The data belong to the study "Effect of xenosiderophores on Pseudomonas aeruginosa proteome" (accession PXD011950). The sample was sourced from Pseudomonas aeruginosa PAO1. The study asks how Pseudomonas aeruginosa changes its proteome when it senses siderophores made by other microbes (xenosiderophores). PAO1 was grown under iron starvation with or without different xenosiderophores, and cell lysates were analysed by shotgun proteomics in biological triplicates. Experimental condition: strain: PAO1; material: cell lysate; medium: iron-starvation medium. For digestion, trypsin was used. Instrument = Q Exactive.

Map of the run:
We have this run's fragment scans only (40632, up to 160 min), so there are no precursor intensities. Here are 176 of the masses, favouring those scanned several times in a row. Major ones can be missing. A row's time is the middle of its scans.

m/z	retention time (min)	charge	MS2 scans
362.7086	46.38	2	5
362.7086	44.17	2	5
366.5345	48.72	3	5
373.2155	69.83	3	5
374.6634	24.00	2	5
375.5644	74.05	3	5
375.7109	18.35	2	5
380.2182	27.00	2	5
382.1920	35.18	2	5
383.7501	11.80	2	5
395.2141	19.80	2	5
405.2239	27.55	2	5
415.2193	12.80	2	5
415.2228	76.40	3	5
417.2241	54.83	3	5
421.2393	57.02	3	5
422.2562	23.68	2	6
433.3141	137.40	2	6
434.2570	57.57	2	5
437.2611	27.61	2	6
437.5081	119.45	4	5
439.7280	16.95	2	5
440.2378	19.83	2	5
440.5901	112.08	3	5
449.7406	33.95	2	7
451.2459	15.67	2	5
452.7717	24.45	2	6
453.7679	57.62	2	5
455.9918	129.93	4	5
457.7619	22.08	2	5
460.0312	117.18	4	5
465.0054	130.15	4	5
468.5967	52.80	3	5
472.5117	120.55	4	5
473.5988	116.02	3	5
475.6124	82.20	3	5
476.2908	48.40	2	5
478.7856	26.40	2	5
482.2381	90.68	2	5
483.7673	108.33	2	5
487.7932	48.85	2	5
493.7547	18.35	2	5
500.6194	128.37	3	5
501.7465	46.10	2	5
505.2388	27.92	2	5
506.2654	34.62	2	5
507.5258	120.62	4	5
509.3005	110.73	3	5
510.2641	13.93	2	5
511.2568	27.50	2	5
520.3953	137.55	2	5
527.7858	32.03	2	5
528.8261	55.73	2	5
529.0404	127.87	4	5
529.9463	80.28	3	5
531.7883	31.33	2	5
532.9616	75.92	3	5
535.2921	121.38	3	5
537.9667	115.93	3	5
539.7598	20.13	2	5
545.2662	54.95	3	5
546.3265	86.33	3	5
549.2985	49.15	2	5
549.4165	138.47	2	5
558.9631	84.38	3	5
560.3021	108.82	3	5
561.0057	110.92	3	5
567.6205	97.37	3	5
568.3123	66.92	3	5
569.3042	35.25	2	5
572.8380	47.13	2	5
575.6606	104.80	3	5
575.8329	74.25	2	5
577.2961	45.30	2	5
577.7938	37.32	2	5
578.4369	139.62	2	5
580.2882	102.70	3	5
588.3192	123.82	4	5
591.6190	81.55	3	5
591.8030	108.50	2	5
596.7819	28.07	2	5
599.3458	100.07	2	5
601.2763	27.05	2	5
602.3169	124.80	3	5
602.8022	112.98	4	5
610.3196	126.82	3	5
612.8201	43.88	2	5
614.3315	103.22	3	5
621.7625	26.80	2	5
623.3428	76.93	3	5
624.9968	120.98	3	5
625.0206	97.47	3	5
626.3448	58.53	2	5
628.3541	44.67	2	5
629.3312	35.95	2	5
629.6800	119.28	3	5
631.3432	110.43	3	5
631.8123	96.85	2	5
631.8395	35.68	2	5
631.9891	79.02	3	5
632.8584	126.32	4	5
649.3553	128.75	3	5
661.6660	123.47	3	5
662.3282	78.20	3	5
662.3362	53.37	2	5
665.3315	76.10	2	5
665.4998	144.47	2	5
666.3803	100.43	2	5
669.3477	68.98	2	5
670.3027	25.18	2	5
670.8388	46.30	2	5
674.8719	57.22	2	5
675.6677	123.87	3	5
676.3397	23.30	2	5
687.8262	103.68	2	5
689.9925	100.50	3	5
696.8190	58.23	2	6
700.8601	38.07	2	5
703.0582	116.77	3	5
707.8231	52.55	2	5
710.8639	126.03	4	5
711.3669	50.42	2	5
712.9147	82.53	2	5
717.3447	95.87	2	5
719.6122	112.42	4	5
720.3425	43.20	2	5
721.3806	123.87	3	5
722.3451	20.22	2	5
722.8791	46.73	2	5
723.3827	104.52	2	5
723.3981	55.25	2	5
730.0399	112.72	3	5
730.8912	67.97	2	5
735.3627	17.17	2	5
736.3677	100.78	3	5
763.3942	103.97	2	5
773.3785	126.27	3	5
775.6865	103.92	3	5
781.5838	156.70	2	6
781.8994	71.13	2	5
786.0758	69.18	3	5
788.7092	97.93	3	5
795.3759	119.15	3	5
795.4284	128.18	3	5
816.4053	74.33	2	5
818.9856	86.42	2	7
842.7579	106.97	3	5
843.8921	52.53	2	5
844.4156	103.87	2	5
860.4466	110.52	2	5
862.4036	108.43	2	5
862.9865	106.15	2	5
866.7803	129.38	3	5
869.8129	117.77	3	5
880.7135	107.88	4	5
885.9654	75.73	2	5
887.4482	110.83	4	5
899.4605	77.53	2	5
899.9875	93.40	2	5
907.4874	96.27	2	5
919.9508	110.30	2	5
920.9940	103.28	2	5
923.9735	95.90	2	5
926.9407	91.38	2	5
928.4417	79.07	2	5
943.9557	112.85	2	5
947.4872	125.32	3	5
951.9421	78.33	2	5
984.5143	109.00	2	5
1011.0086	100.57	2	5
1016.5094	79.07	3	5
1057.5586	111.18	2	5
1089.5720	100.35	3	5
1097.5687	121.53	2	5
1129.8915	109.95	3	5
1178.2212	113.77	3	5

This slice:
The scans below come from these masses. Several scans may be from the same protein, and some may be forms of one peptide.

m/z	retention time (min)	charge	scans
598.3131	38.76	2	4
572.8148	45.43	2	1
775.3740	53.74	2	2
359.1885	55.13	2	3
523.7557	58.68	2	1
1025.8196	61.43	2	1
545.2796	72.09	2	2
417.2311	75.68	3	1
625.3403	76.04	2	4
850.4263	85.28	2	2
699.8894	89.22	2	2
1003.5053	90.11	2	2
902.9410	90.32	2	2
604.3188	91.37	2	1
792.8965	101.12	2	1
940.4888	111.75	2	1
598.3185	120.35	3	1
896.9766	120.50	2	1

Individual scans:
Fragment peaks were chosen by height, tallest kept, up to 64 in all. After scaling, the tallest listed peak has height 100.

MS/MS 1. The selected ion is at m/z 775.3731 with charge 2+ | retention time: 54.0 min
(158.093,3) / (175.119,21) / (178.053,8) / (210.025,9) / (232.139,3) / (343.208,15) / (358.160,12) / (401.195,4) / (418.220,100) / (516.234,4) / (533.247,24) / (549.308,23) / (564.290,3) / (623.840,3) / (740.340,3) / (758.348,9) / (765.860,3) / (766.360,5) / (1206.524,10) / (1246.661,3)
Proposed peptide: unassigned

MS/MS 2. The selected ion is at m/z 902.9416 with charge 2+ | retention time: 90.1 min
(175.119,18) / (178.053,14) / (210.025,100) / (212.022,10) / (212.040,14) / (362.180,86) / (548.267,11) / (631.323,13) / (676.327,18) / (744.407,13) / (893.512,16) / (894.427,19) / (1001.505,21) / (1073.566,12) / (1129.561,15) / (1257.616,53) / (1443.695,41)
Proposed peptide: (pyro)-QLHWQQQELEQAQR (99%)
From: Pyoverdine export outer membrane protein OpmQ (opmQ, Q9I189)
Matched peaks: 175.119 is y1, 362.180 is b3, 548.267 is b4, 631.323 is y5, 676.327 is b5, 744.407 is y6, 894.427 is precursor-NH3++, 1001.505 is y8, 1129.561 is y9, 1257.616 is y10, 1443.695 is y11

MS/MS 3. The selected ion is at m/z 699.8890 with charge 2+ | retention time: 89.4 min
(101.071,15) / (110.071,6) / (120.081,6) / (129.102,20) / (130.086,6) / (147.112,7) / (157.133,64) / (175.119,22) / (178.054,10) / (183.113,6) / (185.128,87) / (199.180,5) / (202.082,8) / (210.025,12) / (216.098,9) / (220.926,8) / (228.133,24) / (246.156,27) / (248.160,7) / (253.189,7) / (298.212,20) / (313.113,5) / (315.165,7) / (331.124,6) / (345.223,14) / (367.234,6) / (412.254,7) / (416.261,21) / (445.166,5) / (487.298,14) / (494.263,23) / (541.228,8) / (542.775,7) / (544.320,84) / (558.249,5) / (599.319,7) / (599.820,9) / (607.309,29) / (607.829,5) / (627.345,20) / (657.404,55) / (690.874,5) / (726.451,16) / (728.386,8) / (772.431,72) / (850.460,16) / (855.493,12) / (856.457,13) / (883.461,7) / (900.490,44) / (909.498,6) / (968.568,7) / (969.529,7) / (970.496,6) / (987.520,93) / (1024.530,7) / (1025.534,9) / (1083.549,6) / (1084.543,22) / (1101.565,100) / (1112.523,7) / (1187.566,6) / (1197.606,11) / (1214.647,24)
Proposed peptide: ALLNSQDLGAAVAR (99%)
From: Pyoverdine export outer membrane protein OpmQ (opmQ, Q9I189)
Matched peaks: 101.071 is imm Q, 157.133 is a2, 175.119 is y1, 185.128 is b2, 202.082 is NS internal, 216.098 is SQ internal, 228.133 is LN internal, 246.156 is y2, 298.212 is b3, 313.113 is SQD-H2O internal, 315.165 is LNS internal, 331.124 is SQD internal, 345.223 is y3, 412.254 is b4, 416.261 is y4, 445.166 is NSQD internal, 487.298 is y5, 494.263 is y10++, 542.775 is y11-NH3++, 544.320 is y6, 599.319 is y12-NH3++, 599.820 is y12-NH3++ M+1, 607.829 is y12++, 627.345 is b6, 657.404 is y7, 772.431 is y8, 883.461 is y9-NH3, 900.490 is y9, 970.496 is y10-NH3, 987.520 is y10, 1083.549 is y11-H2O, 1084.543 is y11-NH3, 1101.565 is y11, 1214.647 is y12

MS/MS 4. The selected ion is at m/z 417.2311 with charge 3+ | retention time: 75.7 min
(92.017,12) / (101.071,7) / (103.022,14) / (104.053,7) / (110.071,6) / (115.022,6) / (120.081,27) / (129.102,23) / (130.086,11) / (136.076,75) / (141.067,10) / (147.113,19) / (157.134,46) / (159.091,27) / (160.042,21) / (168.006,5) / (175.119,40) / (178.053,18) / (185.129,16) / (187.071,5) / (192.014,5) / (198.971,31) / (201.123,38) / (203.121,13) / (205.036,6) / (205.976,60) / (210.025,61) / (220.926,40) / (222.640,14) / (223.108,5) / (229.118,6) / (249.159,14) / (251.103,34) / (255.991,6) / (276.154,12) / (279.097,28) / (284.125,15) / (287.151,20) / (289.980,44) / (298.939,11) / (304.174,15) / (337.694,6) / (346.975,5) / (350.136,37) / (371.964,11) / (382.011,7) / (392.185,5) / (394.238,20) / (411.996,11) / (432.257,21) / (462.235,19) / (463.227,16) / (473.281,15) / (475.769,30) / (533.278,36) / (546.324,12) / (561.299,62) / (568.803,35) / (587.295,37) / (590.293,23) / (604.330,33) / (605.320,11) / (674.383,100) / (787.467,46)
Proposed peptide: LADYLIEKER (99%)
From: Thiol:disulfide interchange protein DsbA (dsbA, P0C2B2)
Matched peaks: 136.076 is imm Y, 157.134 is a2, 175.119 is y1, 185.129 is b2, 337.694 is y5++, 350.136 is ADY internal, 394.238 is y6++, 432.257 is y3, 475.769 is y7++, 533.278 is y8++, 561.299 is y4, 568.803 is y9++, 674.383 is y5, 787.467 is y6

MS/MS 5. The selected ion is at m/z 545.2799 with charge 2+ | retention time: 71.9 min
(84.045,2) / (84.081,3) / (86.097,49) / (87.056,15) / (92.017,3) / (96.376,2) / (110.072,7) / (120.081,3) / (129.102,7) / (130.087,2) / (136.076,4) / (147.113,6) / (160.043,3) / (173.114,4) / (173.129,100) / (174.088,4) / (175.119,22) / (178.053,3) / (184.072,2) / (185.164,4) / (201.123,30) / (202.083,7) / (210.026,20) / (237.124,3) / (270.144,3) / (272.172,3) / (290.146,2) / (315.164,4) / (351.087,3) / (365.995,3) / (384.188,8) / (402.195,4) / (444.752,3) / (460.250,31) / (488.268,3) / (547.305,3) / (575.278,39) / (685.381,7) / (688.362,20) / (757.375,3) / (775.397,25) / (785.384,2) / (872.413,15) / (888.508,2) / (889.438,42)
Proposed peptide: SLNSIDGLDR (50%); or SLNSIDGIDR (50%)
The I/L forms fit the peaks equally well.
From: Pyoverdine export outer membrane protein OpmQ (opmQ, Q9I189)
Matched peaks (top candidate): 86.097 is imm L/I, 87.056 is imm N, 173.129 is a2, 174.088 is NS-CO internal, 175.119 is y1, 184.072 is NS-H2O internal, 201.123 is b2, 202.083 is NS internal, 290.146 is y2, 315.164 is b3, 384.188 is b4-H2O, 402.195 is b4, 460.250 is y4, 575.278 is y5, 688.362 is y6, 757.375 is y7-H2O, 775.397 is y7, 872.413 is y8-NH3, 889.438 is y8

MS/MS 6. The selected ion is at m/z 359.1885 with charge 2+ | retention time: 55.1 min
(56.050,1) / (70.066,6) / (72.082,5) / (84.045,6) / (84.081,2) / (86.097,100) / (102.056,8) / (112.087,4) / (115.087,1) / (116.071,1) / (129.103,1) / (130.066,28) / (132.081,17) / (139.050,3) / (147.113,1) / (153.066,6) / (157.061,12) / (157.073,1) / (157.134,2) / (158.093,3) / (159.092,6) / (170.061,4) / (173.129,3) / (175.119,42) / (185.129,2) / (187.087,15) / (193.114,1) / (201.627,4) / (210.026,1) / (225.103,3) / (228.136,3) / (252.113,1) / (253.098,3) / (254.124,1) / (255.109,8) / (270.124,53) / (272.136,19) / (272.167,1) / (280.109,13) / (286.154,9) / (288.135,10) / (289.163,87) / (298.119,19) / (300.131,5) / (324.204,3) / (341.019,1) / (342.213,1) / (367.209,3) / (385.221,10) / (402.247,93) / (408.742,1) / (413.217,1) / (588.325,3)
Proposed peptide: none found

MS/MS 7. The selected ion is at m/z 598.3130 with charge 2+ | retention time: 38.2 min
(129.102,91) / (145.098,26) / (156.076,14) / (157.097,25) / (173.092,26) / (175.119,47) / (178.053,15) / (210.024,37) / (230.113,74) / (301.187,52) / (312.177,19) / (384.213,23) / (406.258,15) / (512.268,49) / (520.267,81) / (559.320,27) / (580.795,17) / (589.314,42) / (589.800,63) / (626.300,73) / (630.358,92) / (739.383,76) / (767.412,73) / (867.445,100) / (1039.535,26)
Proposed peptide: TAGVQLQADRH (98%)
From: Probable major facilitator superfamily (MFS) transporter (PA1316, Q9I428)
Matched peaks: 129.102 is GV-CO internal, 145.098 is a2, 156.076 is y1, 157.097 is GV internal, 173.092 is b2, 230.113 is b3, 312.177 is y2, 512.268 is y9++, 589.800 is precursor-NH3++, 626.300 is y5, 739.383 is y6, 867.445 is y7

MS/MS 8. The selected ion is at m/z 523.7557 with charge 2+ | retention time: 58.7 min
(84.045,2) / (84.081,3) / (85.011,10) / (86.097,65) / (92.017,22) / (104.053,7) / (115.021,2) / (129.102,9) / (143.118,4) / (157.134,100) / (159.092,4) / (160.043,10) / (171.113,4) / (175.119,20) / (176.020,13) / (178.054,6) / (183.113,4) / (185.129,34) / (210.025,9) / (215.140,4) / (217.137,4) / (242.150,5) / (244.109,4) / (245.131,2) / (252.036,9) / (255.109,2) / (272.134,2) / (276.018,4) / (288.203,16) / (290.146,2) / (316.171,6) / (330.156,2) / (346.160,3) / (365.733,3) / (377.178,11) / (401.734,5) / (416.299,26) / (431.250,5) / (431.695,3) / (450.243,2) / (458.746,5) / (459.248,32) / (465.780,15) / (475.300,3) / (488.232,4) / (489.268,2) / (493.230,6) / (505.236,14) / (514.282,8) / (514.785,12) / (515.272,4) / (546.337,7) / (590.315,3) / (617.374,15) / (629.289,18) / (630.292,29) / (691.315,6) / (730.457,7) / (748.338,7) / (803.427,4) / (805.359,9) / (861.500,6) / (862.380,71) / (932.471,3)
Proposed peptide: ALGGGWQSDR (99%)
From: Pyoverdine export outer membrane protein OpmQ (opmQ, Q9I189)
Matched peaks: 84.045 is imm Q-NH3, 86.097 is imm L/I, 143.118 is LG-CO internal, 157.134 is a2, 159.092 is imm W, 171.113 is LG internal, 175.119 is y1, 185.129 is b2, 242.150 is b3, 244.109 is GW internal, 272.134 is y2-H2O, 290.146 is y2, 346.160 is y5++, 377.178 is y3, 431.695 is y8++, 488.232 is y9++, 505.236 is y4, 691.315 is y5, 748.338 is y6, 805.359 is y7, 862.380 is y8

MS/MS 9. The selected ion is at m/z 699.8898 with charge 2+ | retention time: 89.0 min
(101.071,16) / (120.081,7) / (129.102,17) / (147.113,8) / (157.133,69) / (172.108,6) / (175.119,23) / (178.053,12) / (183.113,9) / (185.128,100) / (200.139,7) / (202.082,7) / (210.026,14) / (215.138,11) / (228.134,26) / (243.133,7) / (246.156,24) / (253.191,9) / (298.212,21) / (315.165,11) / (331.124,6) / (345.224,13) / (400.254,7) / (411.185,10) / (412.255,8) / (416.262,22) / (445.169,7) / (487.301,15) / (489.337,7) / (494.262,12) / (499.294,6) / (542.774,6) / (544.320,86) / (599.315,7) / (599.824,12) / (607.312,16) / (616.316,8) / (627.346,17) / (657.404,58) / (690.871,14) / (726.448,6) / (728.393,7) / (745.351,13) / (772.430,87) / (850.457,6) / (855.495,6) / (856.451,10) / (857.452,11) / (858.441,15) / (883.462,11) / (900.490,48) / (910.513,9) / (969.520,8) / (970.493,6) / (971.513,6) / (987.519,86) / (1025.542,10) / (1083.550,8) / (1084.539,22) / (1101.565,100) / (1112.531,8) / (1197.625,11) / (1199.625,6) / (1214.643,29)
Same precursor as scan 3 and at about the same time. Shared peaks include that scan's y6, y7, y8, y9, y10, y10++, y11 and y12.
Proposed peptide: ALLNSQDLGAAVAR (99%)
From: Pyoverdine export outer membrane protein OpmQ (opmQ, Q9I189)
Matched peaks: 101.071 is imm Q, 157.133 is a2, 175.119 is y1, 185.128 is b2, 200.139 is LN-CO internal, 202.082 is NS internal, 228.134 is LN internal, 246.156 is y2, 298.212 is b3, 315.165 is LNS internal, 331.124 is SQD internal, 345.224 is y3, 412.255 is b4, 416.262 is y4, 445.169 is NSQD internal, 487.301 is y5, 494.262 is y10++, 542.774 is y11-NH3++, 544.320 is y6, 599.315 is y12-NH3++, 627.346 is b6, 657.404 is y7, 772.430 is y8, 883.462 is y9-NH3, 900.490 is y9, 970.493 is y10-NH3, 987.519 is y10, 1083.550 is y11-H2O, 1084.539 is y11-NH3, 1101.565 is y11, 1197.625 is y12-NH3, 1214.643 is y12

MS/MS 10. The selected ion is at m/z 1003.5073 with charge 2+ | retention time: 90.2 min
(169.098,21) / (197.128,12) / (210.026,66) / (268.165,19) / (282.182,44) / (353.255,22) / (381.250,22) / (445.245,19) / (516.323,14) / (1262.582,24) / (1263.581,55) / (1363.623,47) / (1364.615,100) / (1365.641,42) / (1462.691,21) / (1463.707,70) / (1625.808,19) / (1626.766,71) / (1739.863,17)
Proposed peptide: VPALYVTGEESQQQVAMR (90%)
From: DNA repair protein RadA (radA, P96963)
Matched peaks: 197.128 is b2, 268.165 is b3, 282.182 is PAL internal, 353.255 is a4, 381.250 is b4, 445.245 is PALY internal, 1262.582 is y11, 1363.623 is y12, 1462.691 is y13

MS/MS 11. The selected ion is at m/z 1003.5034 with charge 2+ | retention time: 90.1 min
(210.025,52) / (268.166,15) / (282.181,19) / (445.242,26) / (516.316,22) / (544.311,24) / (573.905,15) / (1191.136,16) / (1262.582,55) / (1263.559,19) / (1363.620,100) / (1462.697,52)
The same precursor as scan 10 and at about the same time. Shared peaks include that scan's b3, y11, y12 and y13.
Proposed peptide: VPALYVTGEESQQQVAMR (60%)
From: DNA repair protein RadA (radA, P96963), if the peptide is right
Matched peaks: 268.166 is b3, 282.181 is PAL internal, 445.242 is PALY internal, 516.316 is a5, 544.311 is b5, 1262.582 is y11, 1363.620 is y12, 1462.697 is y13

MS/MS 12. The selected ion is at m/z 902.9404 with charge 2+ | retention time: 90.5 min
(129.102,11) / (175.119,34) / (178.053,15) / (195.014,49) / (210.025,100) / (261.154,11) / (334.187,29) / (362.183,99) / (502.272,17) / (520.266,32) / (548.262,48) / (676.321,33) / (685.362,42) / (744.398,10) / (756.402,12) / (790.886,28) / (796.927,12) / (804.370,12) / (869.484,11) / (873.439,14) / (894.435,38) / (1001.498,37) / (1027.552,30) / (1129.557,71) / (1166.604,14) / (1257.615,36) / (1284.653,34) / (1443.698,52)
The same precursor as scan 2 and at about the same time. The peaks in common include scan 2's b4, b5, y1, y6, y8, y9, y10 and y11.
Proposed peptide: (pyro)-QLHWQQQELEQAQR (99%)
From: Pyoverdine export outer membrane protein OpmQ (opmQ, Q9I189)
Matched peaks: 175.119 is y1, 334.187 is a3, 362.183 is b3, 502.272 is y4, 520.266 is a4, 548.262 is b4, 676.321 is b5, 744.398 is y6, 790.886 is y12++, 804.370 is b6, 873.439 is y7, 894.435 is precursor-NH3++, 1001.498 is y8, 1129.557 is y9, 1257.615 is y10, 1443.698 is y11
Likely interfering peptide: GYDSVGEASALAPANIDR, charge 2, m/z 903.44; its peaks: 685.362 is y6, 756.402 is y7, 869.484 is y8, 1027.552 is y10, 1284.653 is y13

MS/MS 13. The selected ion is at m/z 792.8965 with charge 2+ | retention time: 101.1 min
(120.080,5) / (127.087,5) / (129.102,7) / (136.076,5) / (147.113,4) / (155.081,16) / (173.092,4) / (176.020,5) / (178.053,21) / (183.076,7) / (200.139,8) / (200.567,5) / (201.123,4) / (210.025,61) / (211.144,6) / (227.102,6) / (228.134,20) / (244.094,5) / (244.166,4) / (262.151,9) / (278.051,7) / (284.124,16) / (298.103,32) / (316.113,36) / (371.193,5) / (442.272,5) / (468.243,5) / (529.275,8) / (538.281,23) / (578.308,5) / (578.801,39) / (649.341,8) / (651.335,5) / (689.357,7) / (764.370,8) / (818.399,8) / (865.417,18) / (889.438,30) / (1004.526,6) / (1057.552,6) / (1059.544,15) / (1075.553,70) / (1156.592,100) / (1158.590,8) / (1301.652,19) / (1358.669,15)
Proposed peptide: EADLPGIAEQIGESR (99%)
From: YbaK/aminoacyl-tRNA synthetase-associated domain-containing protein (PA1841, Q9I2Q4)
Matched peaks: 127.087 is PG-CO internal, 155.081 is PG internal, 173.092 is a2, 183.076 is b2-H2O, 211.144 is LP internal, 262.151 is y2, 298.103 is b3-H2O, 316.113 is b3, 371.193 is EQI internal, 468.243 is PGIAE internal, 578.801 is y11++, 689.357 is y6, 818.399 is y7, 889.438 is y8, 1059.544 is y10, 1156.592 is y11

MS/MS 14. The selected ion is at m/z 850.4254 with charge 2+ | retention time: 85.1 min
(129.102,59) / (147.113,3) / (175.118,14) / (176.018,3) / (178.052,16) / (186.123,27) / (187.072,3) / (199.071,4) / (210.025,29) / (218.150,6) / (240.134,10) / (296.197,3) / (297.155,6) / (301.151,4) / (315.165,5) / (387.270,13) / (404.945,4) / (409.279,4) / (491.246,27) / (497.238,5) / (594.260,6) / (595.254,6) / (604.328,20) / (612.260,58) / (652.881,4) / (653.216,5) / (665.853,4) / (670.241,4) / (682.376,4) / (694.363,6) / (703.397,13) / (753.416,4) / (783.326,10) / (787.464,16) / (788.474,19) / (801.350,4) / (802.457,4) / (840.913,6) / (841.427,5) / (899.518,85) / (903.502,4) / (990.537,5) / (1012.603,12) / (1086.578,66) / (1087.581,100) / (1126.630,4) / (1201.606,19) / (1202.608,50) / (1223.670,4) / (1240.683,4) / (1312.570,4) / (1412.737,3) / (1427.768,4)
Proposed peptide: ESAGDNNLPVVISADAK (99%)
From: Biopolymer transporter ExbD (PA2982, Q9HZM2)
Matched peaks: 129.102 is y1-H2O, 147.113 is y1, 199.071 is b2-H2O, 218.150 is y2, 296.197 is PVV internal, 315.165 is y3-H2O, 409.279 is LPVV internal, 491.246 is y5, 604.328 is y6, 670.241 is b7-H2O, 703.397 is y7, 783.326 is b8-H2O, 802.457 is y8, 841.427 is precursor-H2O++, 899.518 is y9, 1012.603 is y10, 1223.670 is y12-NH3, 1240.683 is y12, 1412.737 is y14

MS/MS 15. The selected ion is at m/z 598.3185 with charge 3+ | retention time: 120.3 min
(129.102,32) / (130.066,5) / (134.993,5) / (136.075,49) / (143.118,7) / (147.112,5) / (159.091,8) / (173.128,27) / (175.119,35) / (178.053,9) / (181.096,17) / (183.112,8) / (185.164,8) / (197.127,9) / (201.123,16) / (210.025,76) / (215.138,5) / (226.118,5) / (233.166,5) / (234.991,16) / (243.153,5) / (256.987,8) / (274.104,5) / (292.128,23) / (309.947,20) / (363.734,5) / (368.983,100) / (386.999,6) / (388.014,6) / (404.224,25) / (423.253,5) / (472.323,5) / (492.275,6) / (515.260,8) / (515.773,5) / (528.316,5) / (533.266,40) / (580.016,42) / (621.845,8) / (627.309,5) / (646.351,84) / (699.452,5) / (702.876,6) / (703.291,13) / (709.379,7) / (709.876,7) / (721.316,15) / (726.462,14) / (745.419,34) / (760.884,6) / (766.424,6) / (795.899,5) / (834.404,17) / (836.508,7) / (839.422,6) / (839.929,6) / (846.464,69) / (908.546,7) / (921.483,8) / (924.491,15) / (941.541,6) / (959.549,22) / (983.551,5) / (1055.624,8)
Proposed peptide: YQAGAETLLTVLETQR (99%)
From: Pyoverdine export outer membrane protein OpmQ (opmQ, Q9I189)
Matched peaks: 136.075 is imm Y, 173.128 is TV-CO internal, 175.119 is y1, 183.112 is TV-H2O internal, 197.127 is TL-H2O internal, 201.123 is TV internal, 215.138 is TL internal, 292.128 is b2, 404.224 is y3, 515.260 is y4-H2O, 533.266 is y4, 646.351 is y5, 721.316 is b7, 745.419 is y6, 834.404 is b8, 846.464 is y7, 941.541 is y8-H2O, 959.549 is y8

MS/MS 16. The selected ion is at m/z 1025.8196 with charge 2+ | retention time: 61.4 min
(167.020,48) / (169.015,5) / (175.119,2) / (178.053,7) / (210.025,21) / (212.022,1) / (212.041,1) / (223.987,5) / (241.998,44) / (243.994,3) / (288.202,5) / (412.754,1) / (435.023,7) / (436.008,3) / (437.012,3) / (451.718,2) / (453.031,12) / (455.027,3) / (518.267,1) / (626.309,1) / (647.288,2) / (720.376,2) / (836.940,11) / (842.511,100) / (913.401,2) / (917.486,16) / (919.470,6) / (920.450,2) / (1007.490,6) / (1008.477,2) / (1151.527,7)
Proposed peptide: unknown

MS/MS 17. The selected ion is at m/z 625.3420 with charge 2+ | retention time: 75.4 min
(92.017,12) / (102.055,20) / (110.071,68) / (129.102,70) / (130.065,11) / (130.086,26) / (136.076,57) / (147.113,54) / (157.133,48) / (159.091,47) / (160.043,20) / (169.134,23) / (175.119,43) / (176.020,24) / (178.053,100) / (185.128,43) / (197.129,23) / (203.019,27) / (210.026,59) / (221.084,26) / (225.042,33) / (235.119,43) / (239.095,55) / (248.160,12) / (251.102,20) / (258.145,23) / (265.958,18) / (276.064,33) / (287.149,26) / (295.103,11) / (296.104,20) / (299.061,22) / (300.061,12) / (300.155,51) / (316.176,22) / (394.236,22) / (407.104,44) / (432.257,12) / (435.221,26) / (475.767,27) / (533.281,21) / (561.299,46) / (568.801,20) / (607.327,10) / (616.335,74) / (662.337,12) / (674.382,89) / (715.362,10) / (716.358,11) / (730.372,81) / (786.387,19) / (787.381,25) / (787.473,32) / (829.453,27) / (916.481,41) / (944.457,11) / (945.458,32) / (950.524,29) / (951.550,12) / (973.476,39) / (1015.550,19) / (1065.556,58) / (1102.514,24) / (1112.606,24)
The same neutral mass as scan 4, at another charge and at about the same time. Recurring here: scan 4's y3, y4, y5, y6, y6++, y7++, y8++ and y9++.
Proposed peptide: LADYLIEKER (99%)
From: Thiol:disulfide interchange protein DsbA (dsbA, P0C2B2)
Matched peaks: 102.055 is imm E, 136.076 is imm Y, 157.133 is a2, 175.119 is y1, 185.128 is b2, 300.155 is b3, 394.236 is y6++, 432.257 is y3, 475.767 is y7++, 533.281 is y8++, 561.299 is y4, 568.801 is y9++, 616.335 is precursor-H2O++, 674.382 is y5, 787.473 is y6, 950.524 is y7, 1065.556 is y8

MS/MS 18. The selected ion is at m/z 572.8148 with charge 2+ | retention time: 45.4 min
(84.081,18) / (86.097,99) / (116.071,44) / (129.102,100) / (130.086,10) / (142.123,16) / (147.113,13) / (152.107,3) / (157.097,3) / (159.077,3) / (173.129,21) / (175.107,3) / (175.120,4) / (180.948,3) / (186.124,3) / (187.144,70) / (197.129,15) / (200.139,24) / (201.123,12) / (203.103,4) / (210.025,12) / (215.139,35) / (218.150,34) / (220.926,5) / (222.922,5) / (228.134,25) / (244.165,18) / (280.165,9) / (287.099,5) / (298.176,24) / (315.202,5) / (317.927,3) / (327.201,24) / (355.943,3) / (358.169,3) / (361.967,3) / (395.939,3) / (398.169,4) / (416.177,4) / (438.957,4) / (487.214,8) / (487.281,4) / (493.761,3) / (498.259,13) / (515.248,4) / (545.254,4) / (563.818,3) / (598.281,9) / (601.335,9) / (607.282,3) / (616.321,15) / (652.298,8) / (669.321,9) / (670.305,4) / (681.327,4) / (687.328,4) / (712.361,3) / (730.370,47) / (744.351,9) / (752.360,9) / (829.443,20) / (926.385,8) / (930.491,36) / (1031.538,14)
Proposed peptide: ITTVENTAAKP (99%)
From: Biopolymer transporter ExbD (PA2982, Q9HZM2)
Matched peaks: 84.081 is imm K-NH3, 86.097 is imm L/I, 116.071 is y1, 173.129 is TV-CO internal, 175.107 is TT-CO internal, 187.144 is a2, 197.129 is b2-H2O, 200.139 is AK internal, 201.123 is TV internal, 203.103 is TT internal, 215.139 is b2, 244.165 is y2, 298.176 is b3-H2O, 315.202 is y3, 416.177 is ENTA internal, 601.335 is y6, 712.361 is y7-H2O, 730.370 is y7, 829.443 is y8, 930.491 is y9, 1031.538 is y10

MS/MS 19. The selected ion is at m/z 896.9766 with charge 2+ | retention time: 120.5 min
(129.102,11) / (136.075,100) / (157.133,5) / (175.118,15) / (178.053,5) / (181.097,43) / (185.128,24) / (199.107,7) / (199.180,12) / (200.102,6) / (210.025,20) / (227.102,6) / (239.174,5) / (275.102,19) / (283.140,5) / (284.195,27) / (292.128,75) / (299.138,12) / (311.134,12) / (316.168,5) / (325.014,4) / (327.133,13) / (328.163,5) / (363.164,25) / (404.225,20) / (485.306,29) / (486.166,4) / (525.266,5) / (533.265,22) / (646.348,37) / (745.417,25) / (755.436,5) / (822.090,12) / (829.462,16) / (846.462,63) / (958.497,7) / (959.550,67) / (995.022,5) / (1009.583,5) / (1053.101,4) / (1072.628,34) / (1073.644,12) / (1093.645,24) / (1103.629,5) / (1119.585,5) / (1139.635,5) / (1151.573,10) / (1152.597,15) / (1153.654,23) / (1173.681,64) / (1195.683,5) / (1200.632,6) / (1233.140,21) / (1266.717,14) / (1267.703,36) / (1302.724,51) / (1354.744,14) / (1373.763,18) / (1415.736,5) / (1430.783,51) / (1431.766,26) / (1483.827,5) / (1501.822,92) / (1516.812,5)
Same neutral mass as scan 15, in a different charge state and at about the same time. The peaks in common include scan 15's b2, y1, y3, y4, y5, y6, y7 and y8.
Proposed peptide: YQAGAETLLTVLETQR (99%)
From: Pyoverdine export outer membrane protein OpmQ (opmQ, Q9I189)
Matched peaks: 136.075 is imm Y, 175.118 is y1, 200.102 is QA internal, 275.102 is b2-NH3, 292.128 is b2, 328.163 is QAGA internal, 363.164 is b3, 404.225 is y3, 533.265 is y4, 646.348 is y5, 745.417 is y6, 846.462 is y7, 959.550 is y8, 1072.628 is y9, 1173.681 is y10, 1302.724 is y11, 1373.763 is y12, 1430.783 is y13, 1501.822 is y14

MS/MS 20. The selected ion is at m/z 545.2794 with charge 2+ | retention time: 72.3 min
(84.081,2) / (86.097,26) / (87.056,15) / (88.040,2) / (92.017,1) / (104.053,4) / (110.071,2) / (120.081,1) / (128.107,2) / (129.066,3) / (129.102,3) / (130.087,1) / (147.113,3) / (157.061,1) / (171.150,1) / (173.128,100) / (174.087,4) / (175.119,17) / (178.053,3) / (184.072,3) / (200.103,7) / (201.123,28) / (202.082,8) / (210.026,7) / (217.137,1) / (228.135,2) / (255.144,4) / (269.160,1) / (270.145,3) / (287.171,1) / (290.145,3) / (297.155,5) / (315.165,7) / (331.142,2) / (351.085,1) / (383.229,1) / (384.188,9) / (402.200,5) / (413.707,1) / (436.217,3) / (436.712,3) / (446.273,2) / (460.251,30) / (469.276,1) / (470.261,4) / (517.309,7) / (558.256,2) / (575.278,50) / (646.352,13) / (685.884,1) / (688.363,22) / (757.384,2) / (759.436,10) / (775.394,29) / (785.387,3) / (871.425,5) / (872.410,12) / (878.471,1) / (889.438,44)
Proposed peptide: SLNSIDGLDR (50%); or SLNSIDGIDR (50%)
The I/L forms fit the peaks equally well.
From: Pyoverdine export outer membrane protein OpmQ (opmQ, Q9I189)
Matched peaks (top candidate): 86.097 is imm L/I, 87.056 is imm N, 88.040 is imm D, 173.128 is a2, 174.087 is NS-CO internal, 175.119 is y1, 184.072 is NS-H2O internal, 201.123 is b2, 202.082 is NS internal, 228.135 is LN internal, 287.171 is a3, 290.145 is y2, 297.155 is b3-H2O, 315.165 is b3, 384.188 is b4-H2O, 402.200 is b4, 436.217 is y8-H2O++, 436.712 is y8-NH3++, 460.251 is y4, 558.256 is y5-NH3, 575.278 is y5, 688.363 is y6, 757.384 is y7-H2O, 775.394 is y7, 871.425 is y8-H2O, 872.410 is y8-NH3, 889.438 is y8

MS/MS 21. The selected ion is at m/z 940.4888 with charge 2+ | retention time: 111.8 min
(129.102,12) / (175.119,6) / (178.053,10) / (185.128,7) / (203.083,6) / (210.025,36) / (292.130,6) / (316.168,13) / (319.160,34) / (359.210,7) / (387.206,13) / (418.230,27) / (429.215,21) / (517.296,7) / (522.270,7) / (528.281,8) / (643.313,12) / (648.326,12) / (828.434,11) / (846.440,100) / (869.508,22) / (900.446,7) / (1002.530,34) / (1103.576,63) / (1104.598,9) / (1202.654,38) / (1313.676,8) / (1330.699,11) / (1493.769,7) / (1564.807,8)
Proposed peptide: LAMAYQVTGVPTMVVN(deam)GK (90%)
From: Thiol:disulfide interchange protein DsbA (dsbA, P0C2B2)
Matched peaks: 129.102 is y1-H2O, 185.128 is b2, 203.083 is AM internal, 292.130 is YQ internal, 316.168 is b3, 319.160 is y3, 359.210 is a4, 387.206 is b4, 418.230 is y4, 429.215 is VPTM internal, 517.296 is y5, 528.281 is PTMVV internal, 643.313 is PTMVVN(deam) internal, 828.434 is y8-H2O, 846.440 is y8, 1002.530 is y10, 1103.576 is y11, 1202.654 is y12, 1313.676 is y13-NH3, 1330.699 is y13, 1493.769 is y14, 1564.807 is y15

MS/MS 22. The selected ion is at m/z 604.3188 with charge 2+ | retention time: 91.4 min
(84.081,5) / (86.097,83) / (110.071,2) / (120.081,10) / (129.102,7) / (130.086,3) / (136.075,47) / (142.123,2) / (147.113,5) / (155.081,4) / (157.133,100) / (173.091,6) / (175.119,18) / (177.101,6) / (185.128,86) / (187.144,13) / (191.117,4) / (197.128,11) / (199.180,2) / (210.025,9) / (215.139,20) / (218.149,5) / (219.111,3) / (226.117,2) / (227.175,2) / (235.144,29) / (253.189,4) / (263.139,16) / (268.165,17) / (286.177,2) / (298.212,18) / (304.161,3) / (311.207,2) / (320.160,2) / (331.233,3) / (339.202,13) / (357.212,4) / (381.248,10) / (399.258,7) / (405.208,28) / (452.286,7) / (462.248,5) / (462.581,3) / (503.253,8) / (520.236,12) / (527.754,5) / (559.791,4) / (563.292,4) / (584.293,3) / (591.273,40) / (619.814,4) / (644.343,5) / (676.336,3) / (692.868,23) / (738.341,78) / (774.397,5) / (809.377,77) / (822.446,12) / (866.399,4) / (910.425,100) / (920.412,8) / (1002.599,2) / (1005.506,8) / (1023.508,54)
Proposed peptide: AILTAFADTER (99%)
From: Pyoverdine export outer membrane protein OpmQ (opmQ, Q9I189)
Matched peaks: 86.097 is imm L/I, 120.081 is imm F, 155.081 is TA-H2O internal, 157.133 is a2, 173.091 is TA internal, 175.119 is y1, 185.128 is b2, 187.144 is LT-CO internal, 191.117 is AF-CO internal, 197.128 is LT-H2O internal, 199.180 is IL-CO internal, 215.139 is LT internal, 219.111 is AF internal, 227.175 is IL internal, 268.165 is LTA-H2O internal, 286.177 is LTA internal, 298.212 is b3, 304.161 is y2, 320.160 is TAF internal, 381.248 is b4-H2O, 399.258 is b4, 405.208 is y3, 452.286 is b5-H2O, 503.253 is y9-H2O++, 520.236 is y4, 559.791 is y10-H2O++, 591.273 is y5, 738.341 is y6, 809.377 is y7, 910.425 is y8, 1005.506 is y9-H2O, 1023.508 is y9

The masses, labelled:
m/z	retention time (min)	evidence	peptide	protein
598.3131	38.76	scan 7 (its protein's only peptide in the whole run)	TAGVQLQADRH	Probable major facilitator superfamily (MFS) transporter (Q9I428) (rests on one peptide)
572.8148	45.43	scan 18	ITTVENTAAKP	Biopolymer transporter ExbD (Q9HZM2)
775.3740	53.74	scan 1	not assigned	-
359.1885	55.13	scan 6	not assigned	-
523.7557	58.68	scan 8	ALGGGWQSDR	opmQ
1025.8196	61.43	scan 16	not assigned	-
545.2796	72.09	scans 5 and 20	SLNSIDGLDR (I or L uncertain)	opmQ
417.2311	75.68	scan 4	LADYLIEKER	dsbA
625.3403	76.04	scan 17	LADYLIEKER	dsbA
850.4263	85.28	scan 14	ESAGDNNLPVVISADAK	Biopolymer transporter ExbD (Q9HZM2)
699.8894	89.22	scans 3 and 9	ALLNSQDLGAAVAR	opmQ
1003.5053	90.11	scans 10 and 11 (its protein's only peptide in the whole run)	VPALYVTGEESQQQVAMR	radA (rests on one peptide)
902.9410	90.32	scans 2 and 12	(pyro)-QLHWQQQELEQAQR	opmQ
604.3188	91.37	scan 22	AILTAFADTER	opmQ
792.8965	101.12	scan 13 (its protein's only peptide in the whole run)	EADLPGIAEQIGESR	YbaK/aminoacyl-tRNA synthetase-associated domain-containing protein (Q9I2Q4) (rests on one peptide)
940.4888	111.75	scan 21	LAMAYQVTGVPTMVVN(deam)GK	dsbA
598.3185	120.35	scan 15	YQAGAETLLTVLETQR	opmQ
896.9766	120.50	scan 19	YQAGAETLLTVLETQR	opmQ

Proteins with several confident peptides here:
- Scans 2, 3, 5, 8, 9, 12, 15, 19, 20 and 22: 6 peptides of Pyoverdine export outer membrane protein OpmQ (opmQ, Q9I189). These scans cover residues 67-80, 374-408, 417-432 and 458-467 of its 474 residues.
- Scans 4, 17 and 21: 2 peptides of Thiol:disulfide interchange protein DsbA (dsbA, P0C2B2). These scans cover residues 163-180 and 197-206 of its 211 residues.
- Scans 14 and 18: 2 peptides of Biopolymer transporter ExbD (PA2982, Q9HZM2). These scans cover residues 97-113 and 136-146 of its 146 residues.